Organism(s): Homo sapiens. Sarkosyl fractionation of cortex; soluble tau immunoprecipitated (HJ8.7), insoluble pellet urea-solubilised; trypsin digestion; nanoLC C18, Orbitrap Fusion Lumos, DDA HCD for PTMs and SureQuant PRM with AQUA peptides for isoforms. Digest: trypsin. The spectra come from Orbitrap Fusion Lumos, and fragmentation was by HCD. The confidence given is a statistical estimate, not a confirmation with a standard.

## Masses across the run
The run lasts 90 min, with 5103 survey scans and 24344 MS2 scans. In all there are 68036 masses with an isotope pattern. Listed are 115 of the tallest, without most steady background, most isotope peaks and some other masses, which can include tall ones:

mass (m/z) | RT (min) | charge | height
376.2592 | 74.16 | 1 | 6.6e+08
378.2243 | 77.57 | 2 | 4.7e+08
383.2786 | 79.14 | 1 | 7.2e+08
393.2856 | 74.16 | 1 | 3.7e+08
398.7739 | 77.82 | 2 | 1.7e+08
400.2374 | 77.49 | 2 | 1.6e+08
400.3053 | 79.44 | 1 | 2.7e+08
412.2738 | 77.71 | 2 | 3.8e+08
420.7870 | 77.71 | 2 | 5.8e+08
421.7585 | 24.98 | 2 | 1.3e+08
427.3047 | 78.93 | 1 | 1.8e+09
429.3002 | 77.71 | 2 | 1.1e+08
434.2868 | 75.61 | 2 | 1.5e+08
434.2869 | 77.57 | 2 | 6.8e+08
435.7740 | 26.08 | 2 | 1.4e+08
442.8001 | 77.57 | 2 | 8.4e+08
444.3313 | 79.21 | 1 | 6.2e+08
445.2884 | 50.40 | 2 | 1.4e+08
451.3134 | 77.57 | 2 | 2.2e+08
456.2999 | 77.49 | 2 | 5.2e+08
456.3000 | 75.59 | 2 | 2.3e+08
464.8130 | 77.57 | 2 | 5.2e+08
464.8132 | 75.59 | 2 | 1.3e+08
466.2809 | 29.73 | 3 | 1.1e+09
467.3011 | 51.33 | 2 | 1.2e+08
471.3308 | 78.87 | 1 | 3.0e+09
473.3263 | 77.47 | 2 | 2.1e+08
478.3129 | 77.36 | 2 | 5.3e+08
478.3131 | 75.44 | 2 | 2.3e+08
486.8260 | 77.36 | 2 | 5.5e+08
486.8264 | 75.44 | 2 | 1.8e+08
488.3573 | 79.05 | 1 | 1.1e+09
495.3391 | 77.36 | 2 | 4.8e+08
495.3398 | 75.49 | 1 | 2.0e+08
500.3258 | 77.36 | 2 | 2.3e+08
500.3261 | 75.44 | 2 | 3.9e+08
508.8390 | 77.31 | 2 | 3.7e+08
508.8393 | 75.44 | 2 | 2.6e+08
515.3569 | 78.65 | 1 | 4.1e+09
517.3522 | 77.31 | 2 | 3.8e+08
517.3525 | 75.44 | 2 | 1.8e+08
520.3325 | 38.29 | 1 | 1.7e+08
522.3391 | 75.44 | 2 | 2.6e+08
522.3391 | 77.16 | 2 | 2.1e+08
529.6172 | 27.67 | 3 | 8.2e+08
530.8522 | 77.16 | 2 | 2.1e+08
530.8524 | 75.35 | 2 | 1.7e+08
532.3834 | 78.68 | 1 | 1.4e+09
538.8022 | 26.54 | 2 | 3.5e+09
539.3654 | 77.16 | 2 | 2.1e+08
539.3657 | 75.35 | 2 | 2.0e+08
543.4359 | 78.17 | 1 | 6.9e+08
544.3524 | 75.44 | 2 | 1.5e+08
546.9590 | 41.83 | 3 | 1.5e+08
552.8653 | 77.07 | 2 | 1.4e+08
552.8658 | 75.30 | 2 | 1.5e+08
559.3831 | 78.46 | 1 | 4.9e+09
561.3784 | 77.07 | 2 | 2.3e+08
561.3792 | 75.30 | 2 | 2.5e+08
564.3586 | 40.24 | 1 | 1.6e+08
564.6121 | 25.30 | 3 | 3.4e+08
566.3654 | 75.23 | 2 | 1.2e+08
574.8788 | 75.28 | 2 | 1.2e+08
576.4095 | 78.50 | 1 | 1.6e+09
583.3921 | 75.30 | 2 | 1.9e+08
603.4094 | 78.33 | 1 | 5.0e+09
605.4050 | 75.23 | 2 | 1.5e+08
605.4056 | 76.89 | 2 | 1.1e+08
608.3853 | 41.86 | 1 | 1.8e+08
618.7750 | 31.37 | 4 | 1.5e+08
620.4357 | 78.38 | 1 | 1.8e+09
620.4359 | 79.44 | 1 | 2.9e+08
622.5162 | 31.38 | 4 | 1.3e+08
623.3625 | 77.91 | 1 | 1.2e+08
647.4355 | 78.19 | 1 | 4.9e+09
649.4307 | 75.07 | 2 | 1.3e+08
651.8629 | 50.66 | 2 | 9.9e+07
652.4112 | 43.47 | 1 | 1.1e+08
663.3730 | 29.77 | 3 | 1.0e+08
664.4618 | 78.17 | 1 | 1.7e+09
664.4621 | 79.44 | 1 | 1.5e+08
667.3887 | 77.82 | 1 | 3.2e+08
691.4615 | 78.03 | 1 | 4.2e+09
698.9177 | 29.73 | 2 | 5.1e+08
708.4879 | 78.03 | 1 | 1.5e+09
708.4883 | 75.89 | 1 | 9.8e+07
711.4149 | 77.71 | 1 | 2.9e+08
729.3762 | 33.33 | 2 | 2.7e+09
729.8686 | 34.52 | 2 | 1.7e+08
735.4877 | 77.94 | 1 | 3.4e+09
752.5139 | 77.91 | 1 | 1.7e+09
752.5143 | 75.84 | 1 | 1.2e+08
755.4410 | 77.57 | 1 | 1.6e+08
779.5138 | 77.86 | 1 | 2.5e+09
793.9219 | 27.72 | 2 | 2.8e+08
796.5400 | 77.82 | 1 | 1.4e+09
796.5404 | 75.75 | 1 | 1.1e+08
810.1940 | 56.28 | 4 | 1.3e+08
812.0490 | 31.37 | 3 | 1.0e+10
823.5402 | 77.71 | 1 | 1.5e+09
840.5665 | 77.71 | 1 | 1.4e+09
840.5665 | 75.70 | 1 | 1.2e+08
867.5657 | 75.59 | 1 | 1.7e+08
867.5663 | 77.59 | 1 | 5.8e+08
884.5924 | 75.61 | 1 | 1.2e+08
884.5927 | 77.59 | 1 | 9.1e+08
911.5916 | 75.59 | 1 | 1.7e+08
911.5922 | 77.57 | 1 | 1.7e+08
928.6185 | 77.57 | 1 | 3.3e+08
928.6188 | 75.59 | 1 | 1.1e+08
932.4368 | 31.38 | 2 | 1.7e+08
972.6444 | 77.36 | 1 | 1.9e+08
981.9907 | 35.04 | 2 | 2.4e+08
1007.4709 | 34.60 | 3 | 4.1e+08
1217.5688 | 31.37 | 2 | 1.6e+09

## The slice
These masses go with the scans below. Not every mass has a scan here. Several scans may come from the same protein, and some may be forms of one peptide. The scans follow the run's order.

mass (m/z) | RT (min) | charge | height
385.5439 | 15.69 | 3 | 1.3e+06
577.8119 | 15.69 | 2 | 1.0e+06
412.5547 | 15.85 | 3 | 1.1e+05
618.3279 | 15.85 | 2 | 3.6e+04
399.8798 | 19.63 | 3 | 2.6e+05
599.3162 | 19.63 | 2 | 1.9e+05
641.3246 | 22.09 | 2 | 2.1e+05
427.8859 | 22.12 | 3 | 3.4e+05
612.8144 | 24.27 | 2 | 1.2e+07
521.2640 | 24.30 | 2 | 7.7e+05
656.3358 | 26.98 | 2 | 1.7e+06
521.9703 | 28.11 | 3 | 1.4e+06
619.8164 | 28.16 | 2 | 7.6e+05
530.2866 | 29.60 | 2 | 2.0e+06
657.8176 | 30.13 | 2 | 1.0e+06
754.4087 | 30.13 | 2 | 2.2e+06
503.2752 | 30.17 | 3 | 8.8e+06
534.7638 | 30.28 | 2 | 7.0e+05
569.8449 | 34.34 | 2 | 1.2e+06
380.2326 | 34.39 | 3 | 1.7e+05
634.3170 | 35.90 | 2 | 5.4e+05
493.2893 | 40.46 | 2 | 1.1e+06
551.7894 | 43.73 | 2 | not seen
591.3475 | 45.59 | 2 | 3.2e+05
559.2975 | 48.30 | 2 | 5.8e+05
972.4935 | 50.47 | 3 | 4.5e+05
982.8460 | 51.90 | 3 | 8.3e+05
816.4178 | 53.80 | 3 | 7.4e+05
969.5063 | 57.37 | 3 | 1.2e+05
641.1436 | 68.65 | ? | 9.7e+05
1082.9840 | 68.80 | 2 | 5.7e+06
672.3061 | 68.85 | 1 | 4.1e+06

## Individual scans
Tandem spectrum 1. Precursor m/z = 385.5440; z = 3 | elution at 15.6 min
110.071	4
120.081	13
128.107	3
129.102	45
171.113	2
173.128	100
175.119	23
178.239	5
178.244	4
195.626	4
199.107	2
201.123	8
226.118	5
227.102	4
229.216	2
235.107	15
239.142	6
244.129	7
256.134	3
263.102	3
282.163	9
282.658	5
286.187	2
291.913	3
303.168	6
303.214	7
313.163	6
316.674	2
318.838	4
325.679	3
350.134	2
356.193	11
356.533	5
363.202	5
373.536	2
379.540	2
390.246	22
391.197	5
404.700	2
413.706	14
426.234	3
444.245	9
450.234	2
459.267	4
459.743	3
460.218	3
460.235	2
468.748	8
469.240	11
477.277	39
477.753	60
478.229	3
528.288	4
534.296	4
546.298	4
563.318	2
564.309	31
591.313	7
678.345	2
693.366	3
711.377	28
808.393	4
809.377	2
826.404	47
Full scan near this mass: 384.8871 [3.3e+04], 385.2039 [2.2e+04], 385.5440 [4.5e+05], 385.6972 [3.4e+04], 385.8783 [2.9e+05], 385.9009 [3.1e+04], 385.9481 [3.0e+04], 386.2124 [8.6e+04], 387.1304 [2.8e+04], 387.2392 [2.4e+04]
Annotated peaks:
175.119 y1 +R
303.214 y2 +K
390.246 y3 +S
195.626 y3 2+
477.277 y4 +S
239.142 y4 2+
564.309 y5 +S
282.658 y5 2+
711.377 y6 +F
356.193 y6 2+
826.404 y7 +D
413.706 y7 2+
477.753 y8 2+ +K
318.838 y8 3+
534.296 y9 2+ +L
356.533 y9 3+
201.123 b2 +SL
444.245 b4 +KD
591.313 b5 +F
678.345 b6 +S
286.187 y2-NH3
459.267 y4-H2O
546.298 y5-H2O
693.366 y6-H2O
808.393 y7-H2O
809.377 y7-NH3
404.700 y7-H2O 2+
468.748 y8-H2O 2+
469.240 y8-NH3 2+
426.234 b4-H2O
173.128 a2
563.318 a5
379.540 precursor-H2O 3+
235.107 internal FS
244.129 internal KD
263.102 internal DF
303.168 internal SSK
350.134 internal DFS
391.197 internal KDF
478.229 internal KDFS
120.081 imm(F)
Candidate sequences:
1) SLKDFSSSKR (secure)

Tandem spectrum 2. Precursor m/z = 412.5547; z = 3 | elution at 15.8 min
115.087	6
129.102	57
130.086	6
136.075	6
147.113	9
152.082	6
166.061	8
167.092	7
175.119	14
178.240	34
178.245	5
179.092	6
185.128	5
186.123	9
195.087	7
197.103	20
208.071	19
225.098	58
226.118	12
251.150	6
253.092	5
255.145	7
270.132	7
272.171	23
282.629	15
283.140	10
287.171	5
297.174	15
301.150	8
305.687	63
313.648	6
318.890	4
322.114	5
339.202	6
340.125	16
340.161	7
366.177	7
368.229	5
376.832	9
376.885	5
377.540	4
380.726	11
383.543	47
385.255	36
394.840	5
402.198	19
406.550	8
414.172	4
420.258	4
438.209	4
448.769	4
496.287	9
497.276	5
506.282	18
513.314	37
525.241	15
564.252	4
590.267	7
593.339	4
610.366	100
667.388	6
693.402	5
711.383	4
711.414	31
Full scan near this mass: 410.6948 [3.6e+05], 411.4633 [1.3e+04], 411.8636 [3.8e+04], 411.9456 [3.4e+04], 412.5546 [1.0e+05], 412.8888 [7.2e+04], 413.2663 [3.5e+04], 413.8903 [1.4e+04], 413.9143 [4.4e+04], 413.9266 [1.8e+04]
Annotated peaks:
175.119 y1 +R
272.171 y2 +P
385.255 y3 +L
513.314 y4 +Q
610.366 y5 +P
305.687 y5 2+
711.414 y6 +T
420.258 y7 2+ +K
448.769 y8 2+ +G
506.282 y9 2+ +D
383.543 y10 3+ +H
225.098 b2 +SH
340.125 b3 +D
525.241 b5 +GK
313.648 b6 2+ +T
255.145 y2-NH3
368.229 y3-NH3
496.287 y4-NH3
593.339 y5-NH3
297.174 y5-NH3 2+
693.402 y6-H2O
497.276 y9-H2O 2+
322.114 b3-H2O
197.103 a2
406.550 precursor-H2O 3+
186.123 internal GK
226.118 internal PQ
253.092 internal HD
287.171 internal GKT
301.150 internal DGK
339.202 internal PQL
402.198 internal DGKT
438.209 internal HDGK
Candidate sequences:
1) SHDGKTPQLPR (secure)

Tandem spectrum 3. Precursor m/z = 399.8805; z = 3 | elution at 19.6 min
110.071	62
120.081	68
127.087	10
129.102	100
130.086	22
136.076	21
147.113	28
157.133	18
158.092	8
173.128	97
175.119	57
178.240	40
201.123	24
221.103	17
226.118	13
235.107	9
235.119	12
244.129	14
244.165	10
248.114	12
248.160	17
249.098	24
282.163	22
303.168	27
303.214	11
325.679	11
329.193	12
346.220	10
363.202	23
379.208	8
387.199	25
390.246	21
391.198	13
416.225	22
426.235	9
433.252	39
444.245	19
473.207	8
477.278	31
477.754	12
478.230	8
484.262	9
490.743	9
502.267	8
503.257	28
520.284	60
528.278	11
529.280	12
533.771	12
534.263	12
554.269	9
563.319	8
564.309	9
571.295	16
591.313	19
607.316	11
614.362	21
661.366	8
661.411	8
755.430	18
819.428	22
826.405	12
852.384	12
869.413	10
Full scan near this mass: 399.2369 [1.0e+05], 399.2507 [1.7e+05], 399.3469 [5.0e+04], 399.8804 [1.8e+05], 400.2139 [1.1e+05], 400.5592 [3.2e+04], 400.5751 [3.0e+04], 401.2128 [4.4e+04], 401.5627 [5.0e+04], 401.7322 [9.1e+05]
Compared with scan 1, this peptide measures about 43.01 Da heavier. The peaks in common include scan 1's b2, b4, b5 and y1. Moved by the same mass: scan 1's y2 to 346.220, y3 to 433.252, y4 to 520.284, y5 to 607.316, y7 to 869.413.
Annotated peaks:
175.119 y1 +R
346.220 y2 +K[Carbamyl]
433.252 y3 +S
520.284 y4 +S
607.316 y5 +S
869.413 y7 +DF
201.123 b2 +SL
444.245 b4 +KD
591.313 b5 +F
158.092 y1-NH3
329.193 y2-NH3
416.225 y3-NH3
503.257 y4-NH3
852.384 y7-NH3
490.743 y8-NH3 2+
426.235 b4-H2O
173.128 a2
563.319 a5
391.198 internal KDF
478.230 internal KDFS
120.081 imm(F)
Candidate sequences:
1) SLKDFSSSK[Carbamyl]R (probable)

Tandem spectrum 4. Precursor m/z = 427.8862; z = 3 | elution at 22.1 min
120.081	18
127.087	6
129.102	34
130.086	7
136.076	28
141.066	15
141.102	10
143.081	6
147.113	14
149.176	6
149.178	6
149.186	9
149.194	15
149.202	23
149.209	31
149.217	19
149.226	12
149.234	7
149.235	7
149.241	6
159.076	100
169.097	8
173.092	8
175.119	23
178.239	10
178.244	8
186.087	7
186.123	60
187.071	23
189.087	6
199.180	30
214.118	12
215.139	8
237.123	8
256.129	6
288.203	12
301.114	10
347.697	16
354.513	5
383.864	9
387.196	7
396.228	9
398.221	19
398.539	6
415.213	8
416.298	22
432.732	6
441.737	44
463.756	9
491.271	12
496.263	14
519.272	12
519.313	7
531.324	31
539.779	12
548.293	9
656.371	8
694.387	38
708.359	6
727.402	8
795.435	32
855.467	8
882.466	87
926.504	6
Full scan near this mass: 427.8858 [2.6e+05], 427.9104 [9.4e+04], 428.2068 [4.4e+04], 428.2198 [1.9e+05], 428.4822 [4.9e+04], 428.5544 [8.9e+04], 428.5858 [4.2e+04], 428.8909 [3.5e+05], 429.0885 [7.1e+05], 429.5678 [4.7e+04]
Annotated peaks:
175.119 y1 +R
288.203 y2 +I
416.298 y3 +K
531.324 y4 +D
694.387 y5 +Y
347.697 y5 2+
795.435 y6 +T
398.221 y6 2+
882.466 y7 +S
441.737 y7 2+
491.271 y8 2+ +V
548.293 y9 2+ +N
187.071 b2 +DA
301.114 b3 +N
432.732 y7-H2O 2+
539.779 y9-NH3 2+
159.076 a2
186.087 internal AN
186.123 internal NV-CO
189.087 internal ST
214.118 internal NV
136.076 imm(Y)
Candidate sequences:
1) DANVSTYDKIR (secure)

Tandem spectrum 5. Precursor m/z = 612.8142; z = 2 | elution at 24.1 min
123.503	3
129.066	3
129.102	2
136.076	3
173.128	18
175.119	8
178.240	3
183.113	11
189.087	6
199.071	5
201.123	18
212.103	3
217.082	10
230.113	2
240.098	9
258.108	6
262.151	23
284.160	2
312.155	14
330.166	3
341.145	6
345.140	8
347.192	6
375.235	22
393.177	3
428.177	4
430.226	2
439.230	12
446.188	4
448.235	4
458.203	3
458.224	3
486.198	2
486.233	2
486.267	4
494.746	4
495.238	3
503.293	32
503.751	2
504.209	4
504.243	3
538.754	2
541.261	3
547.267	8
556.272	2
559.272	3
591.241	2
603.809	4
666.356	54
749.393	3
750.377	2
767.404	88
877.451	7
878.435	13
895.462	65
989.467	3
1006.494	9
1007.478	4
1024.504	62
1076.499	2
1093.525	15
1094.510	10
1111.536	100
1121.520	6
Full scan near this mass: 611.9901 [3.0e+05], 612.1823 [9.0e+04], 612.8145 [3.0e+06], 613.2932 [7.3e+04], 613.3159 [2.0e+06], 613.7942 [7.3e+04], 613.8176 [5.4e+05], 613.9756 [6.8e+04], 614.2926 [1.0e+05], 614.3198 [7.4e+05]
Annotated peaks:
175.119 y1 +R
262.151 y2 +S
375.235 y3 +L
503.293 y4 +Q
666.356 y5 +Y
767.404 y6 +T
895.462 y7 +Q
448.235 y7 2+
1024.504 y8 +E
1111.536 y9 +S
556.272 y9 2+
201.123 b2 +IS
330.166 b3 +E
458.224 b4 +Q
559.272 b5 +T
486.267 y4-NH3
749.393 y6-H2O
750.377 y6-NH3
877.451 y7-H2O
878.435 y7-NH3
439.230 y7-H2O 2+
1006.494 y8-H2O
1007.478 y8-NH3
503.751 y8-H2O 2+
504.243 y8-NH3 2+
1093.525 y9-H2O
1094.510 y9-NH3
547.267 y9-H2O 2+
183.113 b2-H2O
312.155 b3-H2O
541.261 b5-H2O
173.128 a2
430.226 a4
603.809 precursor-H2O 2+
189.087 internal SE-CO
199.071 internal SE-H2O
212.103 internal QT-H2O
217.082 internal SE
230.113 internal QT
240.098 internal EQ-H2O
258.108 internal EQ
345.140 internal SEQ
393.177 internal QTY
446.188 internal SEQT
136.076 imm(Y)
Candidate sequences:
1) ISEQTYQLSR (secure)

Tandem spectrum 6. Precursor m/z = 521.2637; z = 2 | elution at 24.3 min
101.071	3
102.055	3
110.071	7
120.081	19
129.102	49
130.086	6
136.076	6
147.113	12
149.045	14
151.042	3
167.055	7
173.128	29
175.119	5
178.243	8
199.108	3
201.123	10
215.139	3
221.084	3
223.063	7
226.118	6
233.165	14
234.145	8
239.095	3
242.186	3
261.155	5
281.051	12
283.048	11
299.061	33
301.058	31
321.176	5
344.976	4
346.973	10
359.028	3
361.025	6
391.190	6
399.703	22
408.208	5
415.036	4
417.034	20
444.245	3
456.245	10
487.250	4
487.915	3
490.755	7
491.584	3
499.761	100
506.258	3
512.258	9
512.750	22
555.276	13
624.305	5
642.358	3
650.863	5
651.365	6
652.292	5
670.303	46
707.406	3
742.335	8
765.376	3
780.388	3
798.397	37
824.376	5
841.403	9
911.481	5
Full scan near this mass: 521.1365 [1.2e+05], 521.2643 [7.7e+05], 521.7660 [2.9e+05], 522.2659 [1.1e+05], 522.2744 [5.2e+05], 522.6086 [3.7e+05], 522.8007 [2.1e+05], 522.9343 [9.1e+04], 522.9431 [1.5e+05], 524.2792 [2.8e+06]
Annotated peaks:
147.113 y1 +K
234.145 y2 +S
321.176 y3 +S
408.208 y4 +S
555.276 y5 +F
670.303 y6 +D
798.397 y7 +K
399.703 y7 2+
911.481 y8 +L
456.245 y8 2+
487.250 b4
129.102 y1-H2O
130.086 y1-NH3
652.292 y6-H2O
780.388 y7-H2O
226.118 b2-H2O
512.258 precursor-H2O 2+
512.750 precursor-NH3 2+
120.081 imm(F)
Candidate sequences:
1) [Carbamyl]-SLKDFSSSK (probable)

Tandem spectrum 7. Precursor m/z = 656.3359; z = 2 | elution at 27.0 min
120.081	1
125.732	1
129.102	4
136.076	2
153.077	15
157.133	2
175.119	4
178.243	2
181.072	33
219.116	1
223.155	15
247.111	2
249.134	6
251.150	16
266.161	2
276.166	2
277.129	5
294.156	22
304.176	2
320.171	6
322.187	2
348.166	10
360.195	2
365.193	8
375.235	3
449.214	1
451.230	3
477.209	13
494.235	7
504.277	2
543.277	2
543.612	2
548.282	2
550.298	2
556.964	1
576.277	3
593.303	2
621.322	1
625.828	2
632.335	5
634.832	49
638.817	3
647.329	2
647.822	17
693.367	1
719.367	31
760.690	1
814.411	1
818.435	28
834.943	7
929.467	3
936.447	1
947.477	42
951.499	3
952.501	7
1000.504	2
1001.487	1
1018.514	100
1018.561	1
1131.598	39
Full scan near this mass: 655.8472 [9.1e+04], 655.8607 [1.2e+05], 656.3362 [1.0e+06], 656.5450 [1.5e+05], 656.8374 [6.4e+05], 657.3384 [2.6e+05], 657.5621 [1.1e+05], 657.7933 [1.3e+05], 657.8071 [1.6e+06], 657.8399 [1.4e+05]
Annotated peaks:
175.119 y1 +R
276.166 y2 +T
375.235 y3 +V
504.277 y4 +E
632.335 y5 +Q
719.367 y6 +S
818.435 y7 +V
947.477 y8 +E
1018.514 y9 +A
1131.598 y10 +I
181.072 b1 +[Carbamyl]-H
294.156 b2 +I
365.193 b3 +A
494.235 b4 +E
593.303 b5 +V
929.467 y8-H2O
1000.504 y9-H2O
1001.487 y9-NH3
153.077 a1
266.161 a2
647.329 precursor-H2O 2+
647.822 precursor-NH3 2+
Candidate sequences:
1) [Carbamyl]-HIAEVSQEVTR (probable)

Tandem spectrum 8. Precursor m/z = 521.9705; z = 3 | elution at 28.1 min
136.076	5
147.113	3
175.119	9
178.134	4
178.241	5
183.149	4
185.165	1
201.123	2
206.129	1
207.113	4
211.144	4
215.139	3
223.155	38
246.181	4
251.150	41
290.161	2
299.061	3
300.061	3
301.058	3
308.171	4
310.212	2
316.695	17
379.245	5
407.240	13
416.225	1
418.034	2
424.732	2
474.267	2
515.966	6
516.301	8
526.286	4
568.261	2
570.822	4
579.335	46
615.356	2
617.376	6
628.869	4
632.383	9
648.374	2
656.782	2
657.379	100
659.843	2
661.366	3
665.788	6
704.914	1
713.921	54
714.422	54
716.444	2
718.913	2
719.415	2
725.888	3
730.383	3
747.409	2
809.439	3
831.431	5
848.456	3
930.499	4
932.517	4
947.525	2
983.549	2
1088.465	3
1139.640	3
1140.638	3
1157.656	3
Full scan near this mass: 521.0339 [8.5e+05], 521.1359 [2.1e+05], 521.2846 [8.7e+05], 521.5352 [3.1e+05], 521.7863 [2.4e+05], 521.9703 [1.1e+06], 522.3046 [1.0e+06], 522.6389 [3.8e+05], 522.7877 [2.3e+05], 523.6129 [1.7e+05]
Annotated peaks:
175.119 y1 +R
632.383 y5
316.695 y5 2+
747.409 y6 +D
848.456 y7 +T
424.732 y7 2+
947.525 y8 +V
474.267 y8 2+
1157.656 y10 +PI
579.335 y10 2+
628.869 y11 2+ +V
657.379 y12 2+ +G
713.921 y13 2+ +L
251.150 b2 +HL
308.171 b3 +G
407.240 b4 +V
617.376 b6 +PI
716.444 b7 +V
932.517 b9 +TD
615.356 y5-NH3
730.383 y6-NH3
831.431 y7-NH3
930.499 y8-NH3
1140.638 y10-NH3
570.822 y10-NH3 2+
648.374 y12-H2O 2+
704.914 y13-H2O 2+
290.161 b3-H2O
223.155 a2
379.245 a4
515.966 precursor-H2O 3+
183.149 internal PI-CO
201.123 internal VT
211.144 internal PI
215.139 internal TL
310.212 internal VPI
526.286 internal PIVTD
516.301 precursor-H2O 3+ isotope
714.422 y13 2+ isotope
Candidate sequences:
1) HLGVPIVTDSTLRR (secure)

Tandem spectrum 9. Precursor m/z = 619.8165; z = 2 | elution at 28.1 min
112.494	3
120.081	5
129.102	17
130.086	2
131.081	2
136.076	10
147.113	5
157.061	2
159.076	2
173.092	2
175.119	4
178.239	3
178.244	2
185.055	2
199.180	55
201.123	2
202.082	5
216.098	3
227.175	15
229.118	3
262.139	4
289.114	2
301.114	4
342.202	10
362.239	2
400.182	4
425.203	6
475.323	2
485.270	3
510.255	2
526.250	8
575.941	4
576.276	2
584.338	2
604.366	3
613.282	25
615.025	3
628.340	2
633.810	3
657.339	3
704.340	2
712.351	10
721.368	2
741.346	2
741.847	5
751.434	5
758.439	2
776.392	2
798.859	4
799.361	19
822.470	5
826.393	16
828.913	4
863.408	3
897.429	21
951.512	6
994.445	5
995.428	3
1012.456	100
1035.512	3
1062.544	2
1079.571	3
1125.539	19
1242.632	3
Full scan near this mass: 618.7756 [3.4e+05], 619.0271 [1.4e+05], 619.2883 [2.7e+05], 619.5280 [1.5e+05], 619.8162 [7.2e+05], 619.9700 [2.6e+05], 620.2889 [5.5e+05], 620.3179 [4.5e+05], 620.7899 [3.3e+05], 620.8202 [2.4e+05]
Annotated peaks:
147.113 y1 +K
262.139 y2 +D
425.203 y3 +Y
526.250 y4 +T
613.282 y5 +S
712.351 y6 +V
826.393 y7 +N
897.429 y8 +A
1012.456 y9 +D
1125.539 y10 +L
227.175 b2 +LL
342.202 b3 +D
129.102 y1-H2O
130.086 y1-NH3
994.445 y9-H2O
995.428 y9-NH3
510.255 b5-NH3
199.180 a2
201.123 internal LD-CO
229.118 internal LD
301.114 internal DAN
400.182 internal DANV
136.076 imm(Y)
Candidate sequences:
1) LLDANVSTYDK (secure)

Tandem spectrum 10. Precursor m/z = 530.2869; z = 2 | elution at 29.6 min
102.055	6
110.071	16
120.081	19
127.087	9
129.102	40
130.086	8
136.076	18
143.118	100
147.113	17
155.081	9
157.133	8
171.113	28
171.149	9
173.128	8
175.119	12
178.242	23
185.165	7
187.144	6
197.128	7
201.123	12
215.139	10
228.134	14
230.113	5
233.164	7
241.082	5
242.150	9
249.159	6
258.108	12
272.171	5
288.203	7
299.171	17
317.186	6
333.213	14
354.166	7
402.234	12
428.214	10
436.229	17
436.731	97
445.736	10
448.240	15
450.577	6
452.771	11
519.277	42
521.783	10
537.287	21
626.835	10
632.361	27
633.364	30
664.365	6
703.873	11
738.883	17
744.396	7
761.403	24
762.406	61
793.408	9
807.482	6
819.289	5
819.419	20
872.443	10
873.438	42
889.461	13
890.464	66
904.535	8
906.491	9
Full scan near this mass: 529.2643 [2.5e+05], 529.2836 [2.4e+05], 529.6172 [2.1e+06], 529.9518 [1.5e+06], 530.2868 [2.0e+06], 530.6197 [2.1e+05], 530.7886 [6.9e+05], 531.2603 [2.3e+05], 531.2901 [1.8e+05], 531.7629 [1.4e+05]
Annotated peaks:
147.113 y1 +K
333.213 y3 +SV
448.240 y4 +D
519.277 y5 +A
632.361 y6 +I
761.403 y7 +E
889.461 y8 +Q
171.113 b2 +GI
299.171 b3 +Q
428.214 b4 +E
129.102 y1-H2O
130.086 y1-NH3
872.443 y8-NH3
436.229 y8-H2O 2+
143.118 a2
102.055 imm(E)
Candidate sequences:
1) GIQEIADSVK (secure)

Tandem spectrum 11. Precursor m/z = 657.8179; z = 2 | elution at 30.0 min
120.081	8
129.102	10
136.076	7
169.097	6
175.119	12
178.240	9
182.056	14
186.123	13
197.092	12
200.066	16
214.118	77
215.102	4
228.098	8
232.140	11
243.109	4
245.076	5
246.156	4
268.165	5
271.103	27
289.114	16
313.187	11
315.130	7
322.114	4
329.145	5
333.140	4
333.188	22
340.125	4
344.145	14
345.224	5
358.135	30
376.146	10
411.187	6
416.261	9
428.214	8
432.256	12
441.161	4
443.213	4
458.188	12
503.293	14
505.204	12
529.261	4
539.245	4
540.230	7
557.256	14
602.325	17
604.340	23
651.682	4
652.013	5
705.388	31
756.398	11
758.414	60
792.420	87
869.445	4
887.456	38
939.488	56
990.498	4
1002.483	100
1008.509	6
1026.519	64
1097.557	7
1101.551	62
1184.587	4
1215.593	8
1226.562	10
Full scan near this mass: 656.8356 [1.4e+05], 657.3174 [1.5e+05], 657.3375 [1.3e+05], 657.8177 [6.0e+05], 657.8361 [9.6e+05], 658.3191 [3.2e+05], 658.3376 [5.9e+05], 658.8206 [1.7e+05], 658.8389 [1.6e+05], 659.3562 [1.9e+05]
Annotated peaks:
175.119 y1 +R
246.156 y2 +A
333.188 y3 +S
432.256 y4 +V
503.293 y5 +A
604.340 y6 +T
705.388 y7 +T
792.420 y8 +S
939.488 y9 +F
1026.519 y10 +S
1097.557 y11 +A
1184.587 y12 +S
289.114 b3 +[Carbamyl]-SSA
376.146 b4 +S
1008.509 y10-H2O
200.066 b2-H2O
271.103 b3-H2O
358.135 b4-H2O
505.204 b5-H2O
120.081 imm(F)
Candidate sequences:
1) [Carbamyl]-SSASFSTTAVSAR (probable)

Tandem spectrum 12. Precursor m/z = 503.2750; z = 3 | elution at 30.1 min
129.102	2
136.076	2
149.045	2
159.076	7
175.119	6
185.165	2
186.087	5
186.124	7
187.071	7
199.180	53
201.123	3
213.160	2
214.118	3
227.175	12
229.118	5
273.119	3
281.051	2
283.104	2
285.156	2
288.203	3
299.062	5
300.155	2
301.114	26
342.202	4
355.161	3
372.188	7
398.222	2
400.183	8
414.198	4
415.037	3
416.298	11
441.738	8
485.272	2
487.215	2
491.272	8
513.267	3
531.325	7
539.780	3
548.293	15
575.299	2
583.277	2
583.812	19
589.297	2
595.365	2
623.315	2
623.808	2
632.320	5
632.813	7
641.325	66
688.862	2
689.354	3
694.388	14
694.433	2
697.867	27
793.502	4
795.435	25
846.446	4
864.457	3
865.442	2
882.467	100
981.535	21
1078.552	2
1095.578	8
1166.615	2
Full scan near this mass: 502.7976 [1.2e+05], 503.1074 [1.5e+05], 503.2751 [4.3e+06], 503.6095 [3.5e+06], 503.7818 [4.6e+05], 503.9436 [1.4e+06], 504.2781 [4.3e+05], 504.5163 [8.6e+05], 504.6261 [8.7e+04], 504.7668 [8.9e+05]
Compared with scan 4, this peptide measures about 226.17 Da heavier. Recurring here: that scan's y4, y5, y6, y6 2+, y7, y7 2+, y8 2+ and y9 2+.
Annotated peaks:
175.119 y1 +R
288.203 y2 +I
416.298 y3 +K
531.325 y4 +D
694.388 y5 +Y
795.435 y6 +T
398.222 y6 2+
882.467 y7 +S
441.738 y7 2+
981.535 y8 +V
491.272 y8 2+
1095.578 y9 +N
548.293 y9 2+
1166.615 y10 +A
583.812 y10 2+
641.325 y11 2+ +D
697.867 y12 2+ +L
227.175 b2 +LL
342.202 b3 +D
864.457 y7-H2O
865.442 y7-NH3
1078.552 y9-NH3
539.780 y9-NH3 2+
575.299 y10-NH3 2+
632.320 y11-H2O 2+
632.813 y11-NH3 2+
688.862 y12-H2O 2+
689.354 y12-NH3 2+
199.180 a2
159.076 internal DA-CO
186.087 internal AN
186.124 internal NV-CO
187.071 internal DA
201.123 internal LD-CO
214.118 internal NV
229.118 internal LD
285.156 internal ANV
300.155 internal LDA
301.114 internal DAN
372.188 internal ANVS
400.183 internal DANV
414.198 internal LDAN
136.076 imm(Y)
Candidate sequences:
1) LLDANVSTYDKIR (secure)

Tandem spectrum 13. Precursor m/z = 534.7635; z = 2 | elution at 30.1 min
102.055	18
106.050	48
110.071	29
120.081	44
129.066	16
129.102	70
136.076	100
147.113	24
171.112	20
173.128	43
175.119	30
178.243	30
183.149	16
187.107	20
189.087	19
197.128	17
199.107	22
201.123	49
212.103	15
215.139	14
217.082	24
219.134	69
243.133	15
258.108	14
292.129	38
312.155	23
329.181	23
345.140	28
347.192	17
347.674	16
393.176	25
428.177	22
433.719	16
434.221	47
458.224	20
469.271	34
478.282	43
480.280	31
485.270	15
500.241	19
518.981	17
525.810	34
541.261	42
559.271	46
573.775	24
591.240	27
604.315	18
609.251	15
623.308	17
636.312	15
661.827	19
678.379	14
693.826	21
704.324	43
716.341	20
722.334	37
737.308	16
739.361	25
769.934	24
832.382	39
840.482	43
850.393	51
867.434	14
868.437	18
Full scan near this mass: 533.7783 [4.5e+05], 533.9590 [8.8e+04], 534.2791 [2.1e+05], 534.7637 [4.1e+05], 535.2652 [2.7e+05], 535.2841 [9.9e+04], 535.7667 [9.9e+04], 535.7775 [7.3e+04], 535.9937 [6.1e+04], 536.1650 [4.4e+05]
Relative to scan 5, this peptide measures about 156.10 Da lighter. Recurring here: scan 5's b2, b4 and b5. Shifted by that mass: scan 5's y2 to 106.050 (y1 here), y3 to 219.134 (y2 here), y4 to 347.192 (y3 here), y7 to 739.361 (y6 here).
Annotated peaks:
106.050 y1 +S
219.134 y2 +L
347.192 y3 +Q
739.361 y6 +QTY
201.123 b2 +IS
458.224 b4 +EQ
559.271 b5 +T
722.334 b6 +Y
850.393 b7 +Q
329.181 y3-H2O
312.155 b3-H2O
541.261 b5-H2O
704.324 b6-H2O
832.382 b7-H2O
173.128 a2
345.140 internal SEQ
393.176 internal QTY
102.055 imm(E)
136.076 imm(Y)
Candidate sequences:
1) ISEQTYQLS (secure)

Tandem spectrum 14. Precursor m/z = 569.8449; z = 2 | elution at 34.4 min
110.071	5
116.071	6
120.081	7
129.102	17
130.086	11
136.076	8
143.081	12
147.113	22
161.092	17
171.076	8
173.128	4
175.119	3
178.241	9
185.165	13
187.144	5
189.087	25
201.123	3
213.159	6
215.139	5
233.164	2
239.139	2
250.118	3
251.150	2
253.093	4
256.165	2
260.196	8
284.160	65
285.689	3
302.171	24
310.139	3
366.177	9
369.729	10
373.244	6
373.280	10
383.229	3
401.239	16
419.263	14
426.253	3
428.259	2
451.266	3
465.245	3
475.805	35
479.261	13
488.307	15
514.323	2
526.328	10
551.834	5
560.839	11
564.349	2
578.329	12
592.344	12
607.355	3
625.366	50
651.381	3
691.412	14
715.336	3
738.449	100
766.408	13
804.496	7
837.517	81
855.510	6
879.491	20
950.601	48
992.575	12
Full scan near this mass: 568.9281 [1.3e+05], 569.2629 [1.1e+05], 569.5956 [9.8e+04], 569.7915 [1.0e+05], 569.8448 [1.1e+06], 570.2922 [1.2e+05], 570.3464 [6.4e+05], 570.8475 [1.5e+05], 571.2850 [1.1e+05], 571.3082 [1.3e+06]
Annotated peaks:
147.113 y1 +K
260.196 y2 +L
373.280 y3 +L
488.307 y4 +D
625.366 y5 +H
738.449 y6 +L
369.729 y6 2+
837.517 y7 +V
419.263 y7 2+
950.601 y8 +L
475.805 y8 2+
526.328 y9 2+ +T
189.087 b2 +ST
302.171 b3 +L
401.239 b4 +V
514.323 b5 +L
651.381 b6 +H
766.408 b7 +D
879.491 b8 +L
992.575 b9 +L
129.102 y1-H2O
130.086 y1-NH3
607.355 y5-H2O
171.076 b2-H2O
284.160 b3-H2O
383.229 b4-H2O
161.092 a2
373.244 a4
560.839 precursor-H2O 2+
185.165 internal LV-CO
187.144 internal TL-CO
213.159 internal LV
215.139 internal TL
251.150 internal LH
253.093 internal HD
366.177 internal LHD
465.245 internal VLHD
479.261 internal LHDL
110.071 imm(H)
Candidate sequences:
1) STLVLHDLLK (secure)

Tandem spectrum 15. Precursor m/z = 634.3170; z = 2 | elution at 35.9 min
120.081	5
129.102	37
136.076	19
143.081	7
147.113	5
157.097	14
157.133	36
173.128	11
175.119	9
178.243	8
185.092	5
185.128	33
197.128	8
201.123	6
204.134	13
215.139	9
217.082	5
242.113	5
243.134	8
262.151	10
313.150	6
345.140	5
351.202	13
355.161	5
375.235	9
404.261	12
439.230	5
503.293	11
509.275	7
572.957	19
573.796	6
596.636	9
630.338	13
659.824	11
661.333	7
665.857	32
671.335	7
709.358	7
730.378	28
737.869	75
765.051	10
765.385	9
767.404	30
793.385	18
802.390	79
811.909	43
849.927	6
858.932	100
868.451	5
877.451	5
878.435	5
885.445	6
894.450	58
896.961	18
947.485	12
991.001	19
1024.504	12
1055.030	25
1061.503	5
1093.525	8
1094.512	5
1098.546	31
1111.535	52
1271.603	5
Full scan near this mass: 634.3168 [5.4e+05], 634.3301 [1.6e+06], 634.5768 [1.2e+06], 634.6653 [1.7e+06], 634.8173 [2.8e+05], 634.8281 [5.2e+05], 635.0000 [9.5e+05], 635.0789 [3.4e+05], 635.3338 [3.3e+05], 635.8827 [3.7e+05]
Against scan 5, the neutral mass is about 43.01 Da heavier. Shared peaks include scan 5's y1, y2, y3, y4, y6, y8 and y9.
Annotated peaks:
175.119 y1 +R
262.151 y2 +S
375.235 y3 +L
503.293 y4 +Q
767.404 y6 +TY
1024.504 y8 +EQ
1111.535 y9 +S
157.097 b1 +[Carbamyl]-I
1093.525 b9
877.451 y7-H2O
878.435 y7-NH3
439.230 y7-H2O 2+
1094.512 y9-NH3
355.161 b3-H2O
129.102 a1
345.140 internal SEQ
136.076 imm(Y)
Candidate sequences:
1) [Carbamyl]-ISEQTYQLSR (probable)

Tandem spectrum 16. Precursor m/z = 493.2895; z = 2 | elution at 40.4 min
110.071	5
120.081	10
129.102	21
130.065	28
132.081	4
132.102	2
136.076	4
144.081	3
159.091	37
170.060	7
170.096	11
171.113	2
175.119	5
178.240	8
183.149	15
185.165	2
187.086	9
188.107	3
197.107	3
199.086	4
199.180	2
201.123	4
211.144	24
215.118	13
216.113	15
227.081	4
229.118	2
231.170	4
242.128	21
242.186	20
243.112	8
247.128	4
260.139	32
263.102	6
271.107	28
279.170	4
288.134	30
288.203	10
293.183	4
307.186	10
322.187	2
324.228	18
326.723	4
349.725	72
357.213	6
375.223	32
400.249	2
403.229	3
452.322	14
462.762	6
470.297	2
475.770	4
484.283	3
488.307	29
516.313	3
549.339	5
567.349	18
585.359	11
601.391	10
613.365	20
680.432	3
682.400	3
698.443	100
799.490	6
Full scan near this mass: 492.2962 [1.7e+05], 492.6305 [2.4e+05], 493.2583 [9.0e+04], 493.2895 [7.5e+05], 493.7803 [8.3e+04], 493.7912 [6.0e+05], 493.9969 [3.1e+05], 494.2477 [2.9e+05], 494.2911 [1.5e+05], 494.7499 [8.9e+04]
Annotated peaks:
132.102 y1 +I
247.128 y2 +D
375.223 y3 +K
488.307 y4 +I
601.391 y5 +I
698.443 y6 +P
349.725 y6 2+
799.490 y7 +T
400.249 y7 2+
288.134 b2 +WT
229.118 y2-H2O
357.213 y3-H2O
470.297 y4-H2O
680.432 y6-H2O
260.139 a2
484.283 precursor-H2O 2+
183.149 internal PI-CO
211.144 internal PI
242.186 internal IK
324.228 internal PII
452.322 internal PIIK
567.349 internal PIIKD
159.091 imm(W)
Candidate sequences:
1) WTPIIKDI (secure)

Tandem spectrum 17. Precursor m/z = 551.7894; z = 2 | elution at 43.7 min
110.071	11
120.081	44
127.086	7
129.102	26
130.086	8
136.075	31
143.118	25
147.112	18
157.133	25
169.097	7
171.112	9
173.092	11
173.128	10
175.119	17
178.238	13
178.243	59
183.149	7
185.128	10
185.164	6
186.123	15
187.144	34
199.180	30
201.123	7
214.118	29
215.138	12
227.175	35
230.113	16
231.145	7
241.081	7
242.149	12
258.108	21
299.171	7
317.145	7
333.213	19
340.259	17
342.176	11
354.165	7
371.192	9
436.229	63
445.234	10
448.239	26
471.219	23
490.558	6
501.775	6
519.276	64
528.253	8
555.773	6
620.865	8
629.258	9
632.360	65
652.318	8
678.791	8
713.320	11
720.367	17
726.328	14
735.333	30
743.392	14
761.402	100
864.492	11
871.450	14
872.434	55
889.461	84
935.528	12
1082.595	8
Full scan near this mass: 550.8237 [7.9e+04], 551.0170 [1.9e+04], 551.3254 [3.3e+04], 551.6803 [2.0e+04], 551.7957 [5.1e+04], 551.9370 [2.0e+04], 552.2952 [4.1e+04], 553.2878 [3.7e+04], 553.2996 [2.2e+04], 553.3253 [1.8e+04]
Compared with scan 10, this peptide measures about 43.01 Da heavier. Recurring here: that scan's y1, y3, y4, y5, y6, y7 and y8. Shifted by that mass: scan 10's b2 to 214.118, b3 to 342.176, b4 to 471.219.
Annotated peaks:
147.112 y1 +K
333.213 y3 +SV
448.239 y4 +D
519.276 y5 +A
632.360 y6 +I
761.402 y7 +E
889.461 y8 +Q
445.234 y8 2+
501.775 y9 2+ +I
214.118 b2 +[Carbamyl]-GI
342.176 b3 +Q
471.219 b4 +E
129.102 y1-H2O
130.086 y1-NH3
743.392 y7-H2O
871.450 y8-H2O
872.434 y8-NH3
436.229 y8-H2O 2+
186.123 a2
157.133 internal IA-CO
185.128 internal IA
230.113 internal QE-CO
242.149 internal IQ
258.108 internal QE
371.192 internal IQE
Candidate sequences:
1) [Carbamyl]-GIQEIADSVK (probable)

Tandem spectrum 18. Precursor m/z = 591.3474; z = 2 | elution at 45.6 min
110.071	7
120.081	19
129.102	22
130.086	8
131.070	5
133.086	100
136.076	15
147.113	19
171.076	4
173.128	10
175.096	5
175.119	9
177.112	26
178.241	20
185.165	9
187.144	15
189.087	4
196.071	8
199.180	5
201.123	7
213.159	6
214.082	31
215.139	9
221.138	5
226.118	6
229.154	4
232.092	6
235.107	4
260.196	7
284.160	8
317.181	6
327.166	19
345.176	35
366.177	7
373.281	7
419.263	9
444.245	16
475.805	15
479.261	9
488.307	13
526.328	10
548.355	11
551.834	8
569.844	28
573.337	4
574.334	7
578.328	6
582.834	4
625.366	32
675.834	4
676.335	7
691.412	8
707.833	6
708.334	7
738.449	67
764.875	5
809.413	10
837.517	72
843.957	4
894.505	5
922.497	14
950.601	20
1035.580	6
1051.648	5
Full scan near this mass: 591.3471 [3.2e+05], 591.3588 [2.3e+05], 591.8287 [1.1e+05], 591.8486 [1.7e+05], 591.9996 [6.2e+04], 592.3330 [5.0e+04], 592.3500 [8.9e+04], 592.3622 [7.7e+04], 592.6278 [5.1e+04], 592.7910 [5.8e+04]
Against scan 14, the neutral mass is about 43.00 Da heavier. Shared peaks include that scan's y4, y5, y6, y7, y7 2+, y8, y8 2+ and y9 2+. Moved by the same mass: that scan's b2 to 232.092, b3 to 345.176, b4 to 444.245, b7 to 809.413, b8 to 922.497.
Annotated peaks:
147.113 y1 +K
260.196 y2 +L
373.281 y3 +L
488.307 y4 +D
625.366 y5 +H
738.449 y6 +L
837.517 y7 +V
419.263 y7 2+
950.601 y8 +L
475.805 y8 2+
1051.648 y9 +T
526.328 y9 2+
232.092 b2 +[Carbamyl]-ST
345.176 b3 +L
444.245 b4 +V
809.413 b7 +LHD
922.497 b8 +L
1035.580 b9 +L
129.102 y1-H2O
130.086 y1-NH3
214.082 b2-H2O
327.166 b3-H2O
317.181 a3
894.505 a8
582.834 precursor-NH3 2+
185.165 internal LV-CO
187.144 internal TL-CO
213.159 internal LV
215.139 internal TL
366.177 internal LHD
479.261 internal LHDL
110.071 imm(H)
Candidate sequences:
1) [Carbamyl]-STLVLHDLLK (probable)

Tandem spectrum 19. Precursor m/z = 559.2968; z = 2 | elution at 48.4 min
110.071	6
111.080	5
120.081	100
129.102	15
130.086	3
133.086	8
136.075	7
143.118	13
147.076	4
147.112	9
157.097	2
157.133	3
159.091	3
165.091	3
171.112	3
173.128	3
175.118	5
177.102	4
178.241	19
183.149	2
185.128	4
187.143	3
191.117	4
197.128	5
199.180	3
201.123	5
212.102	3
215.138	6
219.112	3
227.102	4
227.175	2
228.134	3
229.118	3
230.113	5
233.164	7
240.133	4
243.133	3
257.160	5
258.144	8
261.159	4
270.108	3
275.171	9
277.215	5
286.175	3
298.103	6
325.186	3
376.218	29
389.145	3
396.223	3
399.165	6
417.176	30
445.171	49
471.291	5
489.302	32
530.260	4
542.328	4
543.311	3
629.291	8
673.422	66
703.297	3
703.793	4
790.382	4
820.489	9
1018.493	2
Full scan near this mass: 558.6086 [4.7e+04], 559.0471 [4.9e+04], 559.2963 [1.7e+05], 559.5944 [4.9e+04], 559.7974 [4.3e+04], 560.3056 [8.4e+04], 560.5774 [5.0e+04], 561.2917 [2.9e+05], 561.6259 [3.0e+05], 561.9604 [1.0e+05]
Annotated peaks:
147.112 y1 +K
275.171 y2 +Q
376.218 y3 +T
489.302 y4 +L
673.422 y6 +LA
820.489 y7 +F
298.103 b3 +[Gln->pyro-Glu]-QDA
445.171 b4 +F
629.291 b6 +LA
129.102 y1-H2O
130.086 y1-NH3
257.160 y2-H2O
258.144 y2-NH3
471.291 y4-H2O
542.328 y5-H2O
543.311 y5-NH3
270.108 a3
417.176 a4
157.133 internal LA-CO
185.128 internal LA
187.143 internal LT-CO
191.117 internal AF-CO
197.128 internal LT-H2O
212.102 internal TQ-H2O
215.138 internal LT
219.112 internal AF
230.113 internal TQ
233.164 internal FL-CO
261.159 internal FL
286.175 internal ALT
120.081 imm(F)
Candidate sequences:
1) [Gln->pyro-Glu]-QDAFLALTQK (secure)

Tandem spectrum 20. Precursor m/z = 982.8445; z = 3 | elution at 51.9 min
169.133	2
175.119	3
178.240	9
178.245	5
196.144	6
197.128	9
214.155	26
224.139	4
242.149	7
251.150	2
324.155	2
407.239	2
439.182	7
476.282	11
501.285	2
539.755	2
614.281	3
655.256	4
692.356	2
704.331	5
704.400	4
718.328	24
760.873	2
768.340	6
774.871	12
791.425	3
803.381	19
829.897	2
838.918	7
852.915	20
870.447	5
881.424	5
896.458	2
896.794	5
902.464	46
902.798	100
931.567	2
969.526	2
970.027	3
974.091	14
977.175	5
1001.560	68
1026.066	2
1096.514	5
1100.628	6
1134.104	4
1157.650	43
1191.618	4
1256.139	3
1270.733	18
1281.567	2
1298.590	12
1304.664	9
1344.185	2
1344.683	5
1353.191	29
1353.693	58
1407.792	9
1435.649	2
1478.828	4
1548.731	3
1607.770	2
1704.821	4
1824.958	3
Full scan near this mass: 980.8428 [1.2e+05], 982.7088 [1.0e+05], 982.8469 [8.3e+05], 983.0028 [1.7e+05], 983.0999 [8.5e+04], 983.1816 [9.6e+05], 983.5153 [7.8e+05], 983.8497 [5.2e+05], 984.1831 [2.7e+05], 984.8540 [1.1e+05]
Annotated peaks:
175.119 y1 +R
476.282 y4 +STL
692.356 y6 +TD
791.425 y7 +V
1001.560 y9 +PI
501.285 y9 2+
1100.628 y10 +V
1157.650 y11 +G
1270.733 y12 +L
1407.792 y13 +H
704.400 y13 2+
1478.828 y14 +A
1824.958 y17 +TNM
969.526 y18 2+ +I
1026.066 y19 2+ +I
1134.104 y21 2+ +SE
1191.618 y22 2+ +D
1256.139 y23 2+ +E
1304.664 y24 2+ +P
1353.191 y25 2+ +P
902.464 y25 3+
242.149 b2 +QI
1344.185 y25-H2O 2+
1344.683 y25-NH3 2+
224.139 b2-H2O
829.897 b15-H2O 2+
214.155 a2
977.175 precursor-NH3 3+
169.133 internal VP-CO
197.128 internal VP
251.150 internal HL
324.155 internal PPE
407.239 internal HLGV
439.182 internal PPED
655.256 internal PPEDSE
902.798 y25 3+ isotope
970.027 y18 2+ isotope
1353.693 y25 2+ isotope
Candidate sequences:
1) QIPPEDSEIITNMAHLGVPIVTDSTLR (secure)

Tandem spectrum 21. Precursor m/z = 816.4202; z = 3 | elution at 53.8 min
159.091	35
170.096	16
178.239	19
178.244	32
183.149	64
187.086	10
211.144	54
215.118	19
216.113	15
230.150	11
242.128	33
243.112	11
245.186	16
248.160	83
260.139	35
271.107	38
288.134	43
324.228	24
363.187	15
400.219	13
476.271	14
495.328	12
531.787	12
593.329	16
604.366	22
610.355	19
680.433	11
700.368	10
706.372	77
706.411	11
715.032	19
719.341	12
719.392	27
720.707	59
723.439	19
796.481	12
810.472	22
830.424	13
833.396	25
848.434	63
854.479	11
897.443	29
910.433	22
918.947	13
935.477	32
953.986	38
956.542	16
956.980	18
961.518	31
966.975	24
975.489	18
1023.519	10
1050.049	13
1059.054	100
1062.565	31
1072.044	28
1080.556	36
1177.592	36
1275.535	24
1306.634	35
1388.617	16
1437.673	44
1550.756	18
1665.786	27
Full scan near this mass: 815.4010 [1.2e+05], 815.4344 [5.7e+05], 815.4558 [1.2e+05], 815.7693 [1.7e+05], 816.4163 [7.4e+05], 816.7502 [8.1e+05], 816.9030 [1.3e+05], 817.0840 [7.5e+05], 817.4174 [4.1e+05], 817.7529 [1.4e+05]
Annotated peaks:
248.160 y2 +TK
363.187 y3 +D
476.271 y4 +L
604.366 y5 +K
719.392 y6 +D
848.434 y7 +E
961.518 y8 +I
1062.565 y9 +T
531.787 y9 2+
1177.592 y10 +D
1306.634 y11 +E
1437.673 y12 +M
719.341 y12 2+
1550.756 y13 +I
1665.786 y14 +D
833.396 y14 2+
918.947 y15 2+ +K[Carbamyl]
975.489 y16 2+ +I
1080.556 y18 2+ +PI
720.707 y18 3+
288.134 b2 +WT
230.150 y2-H2O
830.424 y7-H2O
910.433 y15-NH3 2+
966.975 y16-NH3 2+
1023.519 y17-NH3 2+
1072.044 y18-NH3 2+
260.139 a2
183.149 internal PI-CO
211.144 internal PI
324.228 internal PII
400.219 internal IK[Carbamyl]D
495.328 internal PIIK[Carbamyl]
610.355 internal PIIK[Carbamyl]D
723.439 internal PIIK[Carbamyl]DI
159.091 imm(W)
Candidate sequences:
1) WTPIIK[Carbamyl]DIMEDTIEDKLDTK (probable)

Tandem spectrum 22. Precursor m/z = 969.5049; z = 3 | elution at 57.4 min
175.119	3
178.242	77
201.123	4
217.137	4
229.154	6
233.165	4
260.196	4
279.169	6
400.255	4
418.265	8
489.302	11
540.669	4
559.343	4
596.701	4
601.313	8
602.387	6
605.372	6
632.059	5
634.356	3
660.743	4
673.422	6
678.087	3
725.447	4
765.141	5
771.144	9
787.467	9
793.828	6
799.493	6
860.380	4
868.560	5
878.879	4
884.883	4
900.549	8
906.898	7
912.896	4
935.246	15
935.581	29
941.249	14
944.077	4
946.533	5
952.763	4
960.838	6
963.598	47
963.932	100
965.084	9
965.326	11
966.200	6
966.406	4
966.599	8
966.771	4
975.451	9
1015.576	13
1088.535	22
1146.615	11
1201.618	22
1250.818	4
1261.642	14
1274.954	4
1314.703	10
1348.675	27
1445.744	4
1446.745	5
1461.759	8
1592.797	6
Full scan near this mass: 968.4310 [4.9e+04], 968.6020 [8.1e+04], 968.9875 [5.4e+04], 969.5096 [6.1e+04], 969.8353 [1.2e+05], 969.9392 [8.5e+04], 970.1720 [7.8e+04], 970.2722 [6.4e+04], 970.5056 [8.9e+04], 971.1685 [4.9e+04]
Annotated peaks:
260.196 y2 +LK
418.265 y4 +GT
489.302 y5 +A
602.387 y6 +I
673.422 y7 +A
787.467 y8 +N
900.549 y9 +I
1015.576 y10 +D
1146.615 y11 +M
1261.642 y12 +D
1348.675 y13 +S
1461.759 y14 +L
1592.797 y15 +M
975.451 b9
1088.535 b10 +I
1201.618 b11 +L
601.313 b11 2+
1314.703 b12 +L
1445.744 b13 +M
400.255 y4-H2O
201.123 y4-NH3 2+
1446.745 b13 isotope
Candidate sequences:
1) AVFDANNKDILLMLSDMDINAIAGTLK (secure)

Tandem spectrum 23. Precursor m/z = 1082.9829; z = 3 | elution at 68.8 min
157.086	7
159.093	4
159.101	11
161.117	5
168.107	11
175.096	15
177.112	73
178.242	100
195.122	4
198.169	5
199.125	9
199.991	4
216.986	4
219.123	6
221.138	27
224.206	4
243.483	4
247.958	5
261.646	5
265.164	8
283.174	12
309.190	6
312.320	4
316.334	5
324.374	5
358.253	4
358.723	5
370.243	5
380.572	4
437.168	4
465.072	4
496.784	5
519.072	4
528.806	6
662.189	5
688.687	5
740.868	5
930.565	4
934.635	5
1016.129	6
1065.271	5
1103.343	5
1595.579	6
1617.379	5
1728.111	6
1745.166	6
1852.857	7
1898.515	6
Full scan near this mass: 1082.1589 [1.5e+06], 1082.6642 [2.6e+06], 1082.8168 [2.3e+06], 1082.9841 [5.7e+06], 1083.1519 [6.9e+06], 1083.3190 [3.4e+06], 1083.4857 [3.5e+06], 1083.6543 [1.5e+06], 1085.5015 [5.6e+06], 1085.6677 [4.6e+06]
Annotated peaks: none
Candidate sequences: unassigned

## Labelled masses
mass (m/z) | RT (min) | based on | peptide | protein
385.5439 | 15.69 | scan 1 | SLKDFSSSKR | STXBP1
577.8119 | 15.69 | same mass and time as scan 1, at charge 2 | SLKDFSSSKR | STXBP1
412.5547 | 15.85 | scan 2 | SHDGKTPQLPR | MYEF2
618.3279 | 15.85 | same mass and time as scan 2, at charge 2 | SHDGKTPQLPR | MYEF2
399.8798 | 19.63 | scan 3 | SLKDFSSSK[Carbamyl]R | STXBP1
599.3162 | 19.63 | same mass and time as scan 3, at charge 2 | SLKDFSSSK[Carbamyl]R | STXBP1
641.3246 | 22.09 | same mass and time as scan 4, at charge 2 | DANVSTYDKIR | STXBP1
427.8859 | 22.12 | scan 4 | DANVSTYDKIR | STXBP1
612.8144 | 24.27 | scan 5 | ISEQTYQLSR | STXBP1
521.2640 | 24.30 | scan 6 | [Carbamyl]-SLKDFSSSK | STXBP1
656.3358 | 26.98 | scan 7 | [Carbamyl]-HIAEVSQEVTR | STXBP1
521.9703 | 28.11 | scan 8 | HLGVPIVTDSTLRR | STXBP1
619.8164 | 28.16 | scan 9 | LLDANVSTYDK | STXBP1
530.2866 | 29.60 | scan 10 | GIQEIADSVK | PDHX
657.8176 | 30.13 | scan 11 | [Carbamyl]-SSASFSTTAVSAR | STXBP1
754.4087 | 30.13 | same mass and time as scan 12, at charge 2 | LLDANVSTYDKIR | STXBP1
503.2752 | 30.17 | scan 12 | LLDANVSTYDKIR | STXBP1
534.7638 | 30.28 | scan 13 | ISEQTYQLS | STXBP1
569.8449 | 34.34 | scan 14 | STLVLHDLLK | ABR (or a close relative)
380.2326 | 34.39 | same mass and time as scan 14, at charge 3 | STLVLHDLLK | ABR (or a close relative)
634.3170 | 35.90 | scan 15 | [Carbamyl]-ISEQTYQLSR | STXBP1
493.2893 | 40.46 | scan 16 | WTPIIKDI | STXBP1
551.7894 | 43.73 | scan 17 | [Carbamyl]-GIQEIADSVK | PDHX
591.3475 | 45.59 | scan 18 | [Carbamyl]-STLVLHDLLK | ABR (or a close relative)
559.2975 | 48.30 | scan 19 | [Gln->pyro-Glu]-QDAFLALTQK | LARS2
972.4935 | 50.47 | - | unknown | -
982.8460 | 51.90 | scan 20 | QIPPEDSEIITNMAHLGVPIVTDSTLR | STXBP1
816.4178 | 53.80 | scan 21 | WTPIIK[Carbamyl]DIMEDTIEDKLDTK | STXBP1
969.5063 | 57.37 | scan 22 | AVFDANNKDILLMLSDMDINAIAGTLK | ABR
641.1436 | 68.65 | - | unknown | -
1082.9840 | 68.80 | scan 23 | unknown | -
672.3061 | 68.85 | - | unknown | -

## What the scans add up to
- Scans 1, 3, 4, 5, 6, 7, 8, 9, 11, 12, 13, 15, 16, 20 and 21: 13 peptides of Syntaxin-binding protein 1 (STXBP1, P61764). These scans cover residues 295-315, 394-406, 431-458, 468-497 and 506-518 of its 594 residues.
- Scans 14, 18 and 22: 2 peptides of Active breakpoint cluster region-related protein (ABR, Q12979). These scans cover residues 246-255 and 696-722 of its 859 residues. 1 of the peptides could also come from a close relative.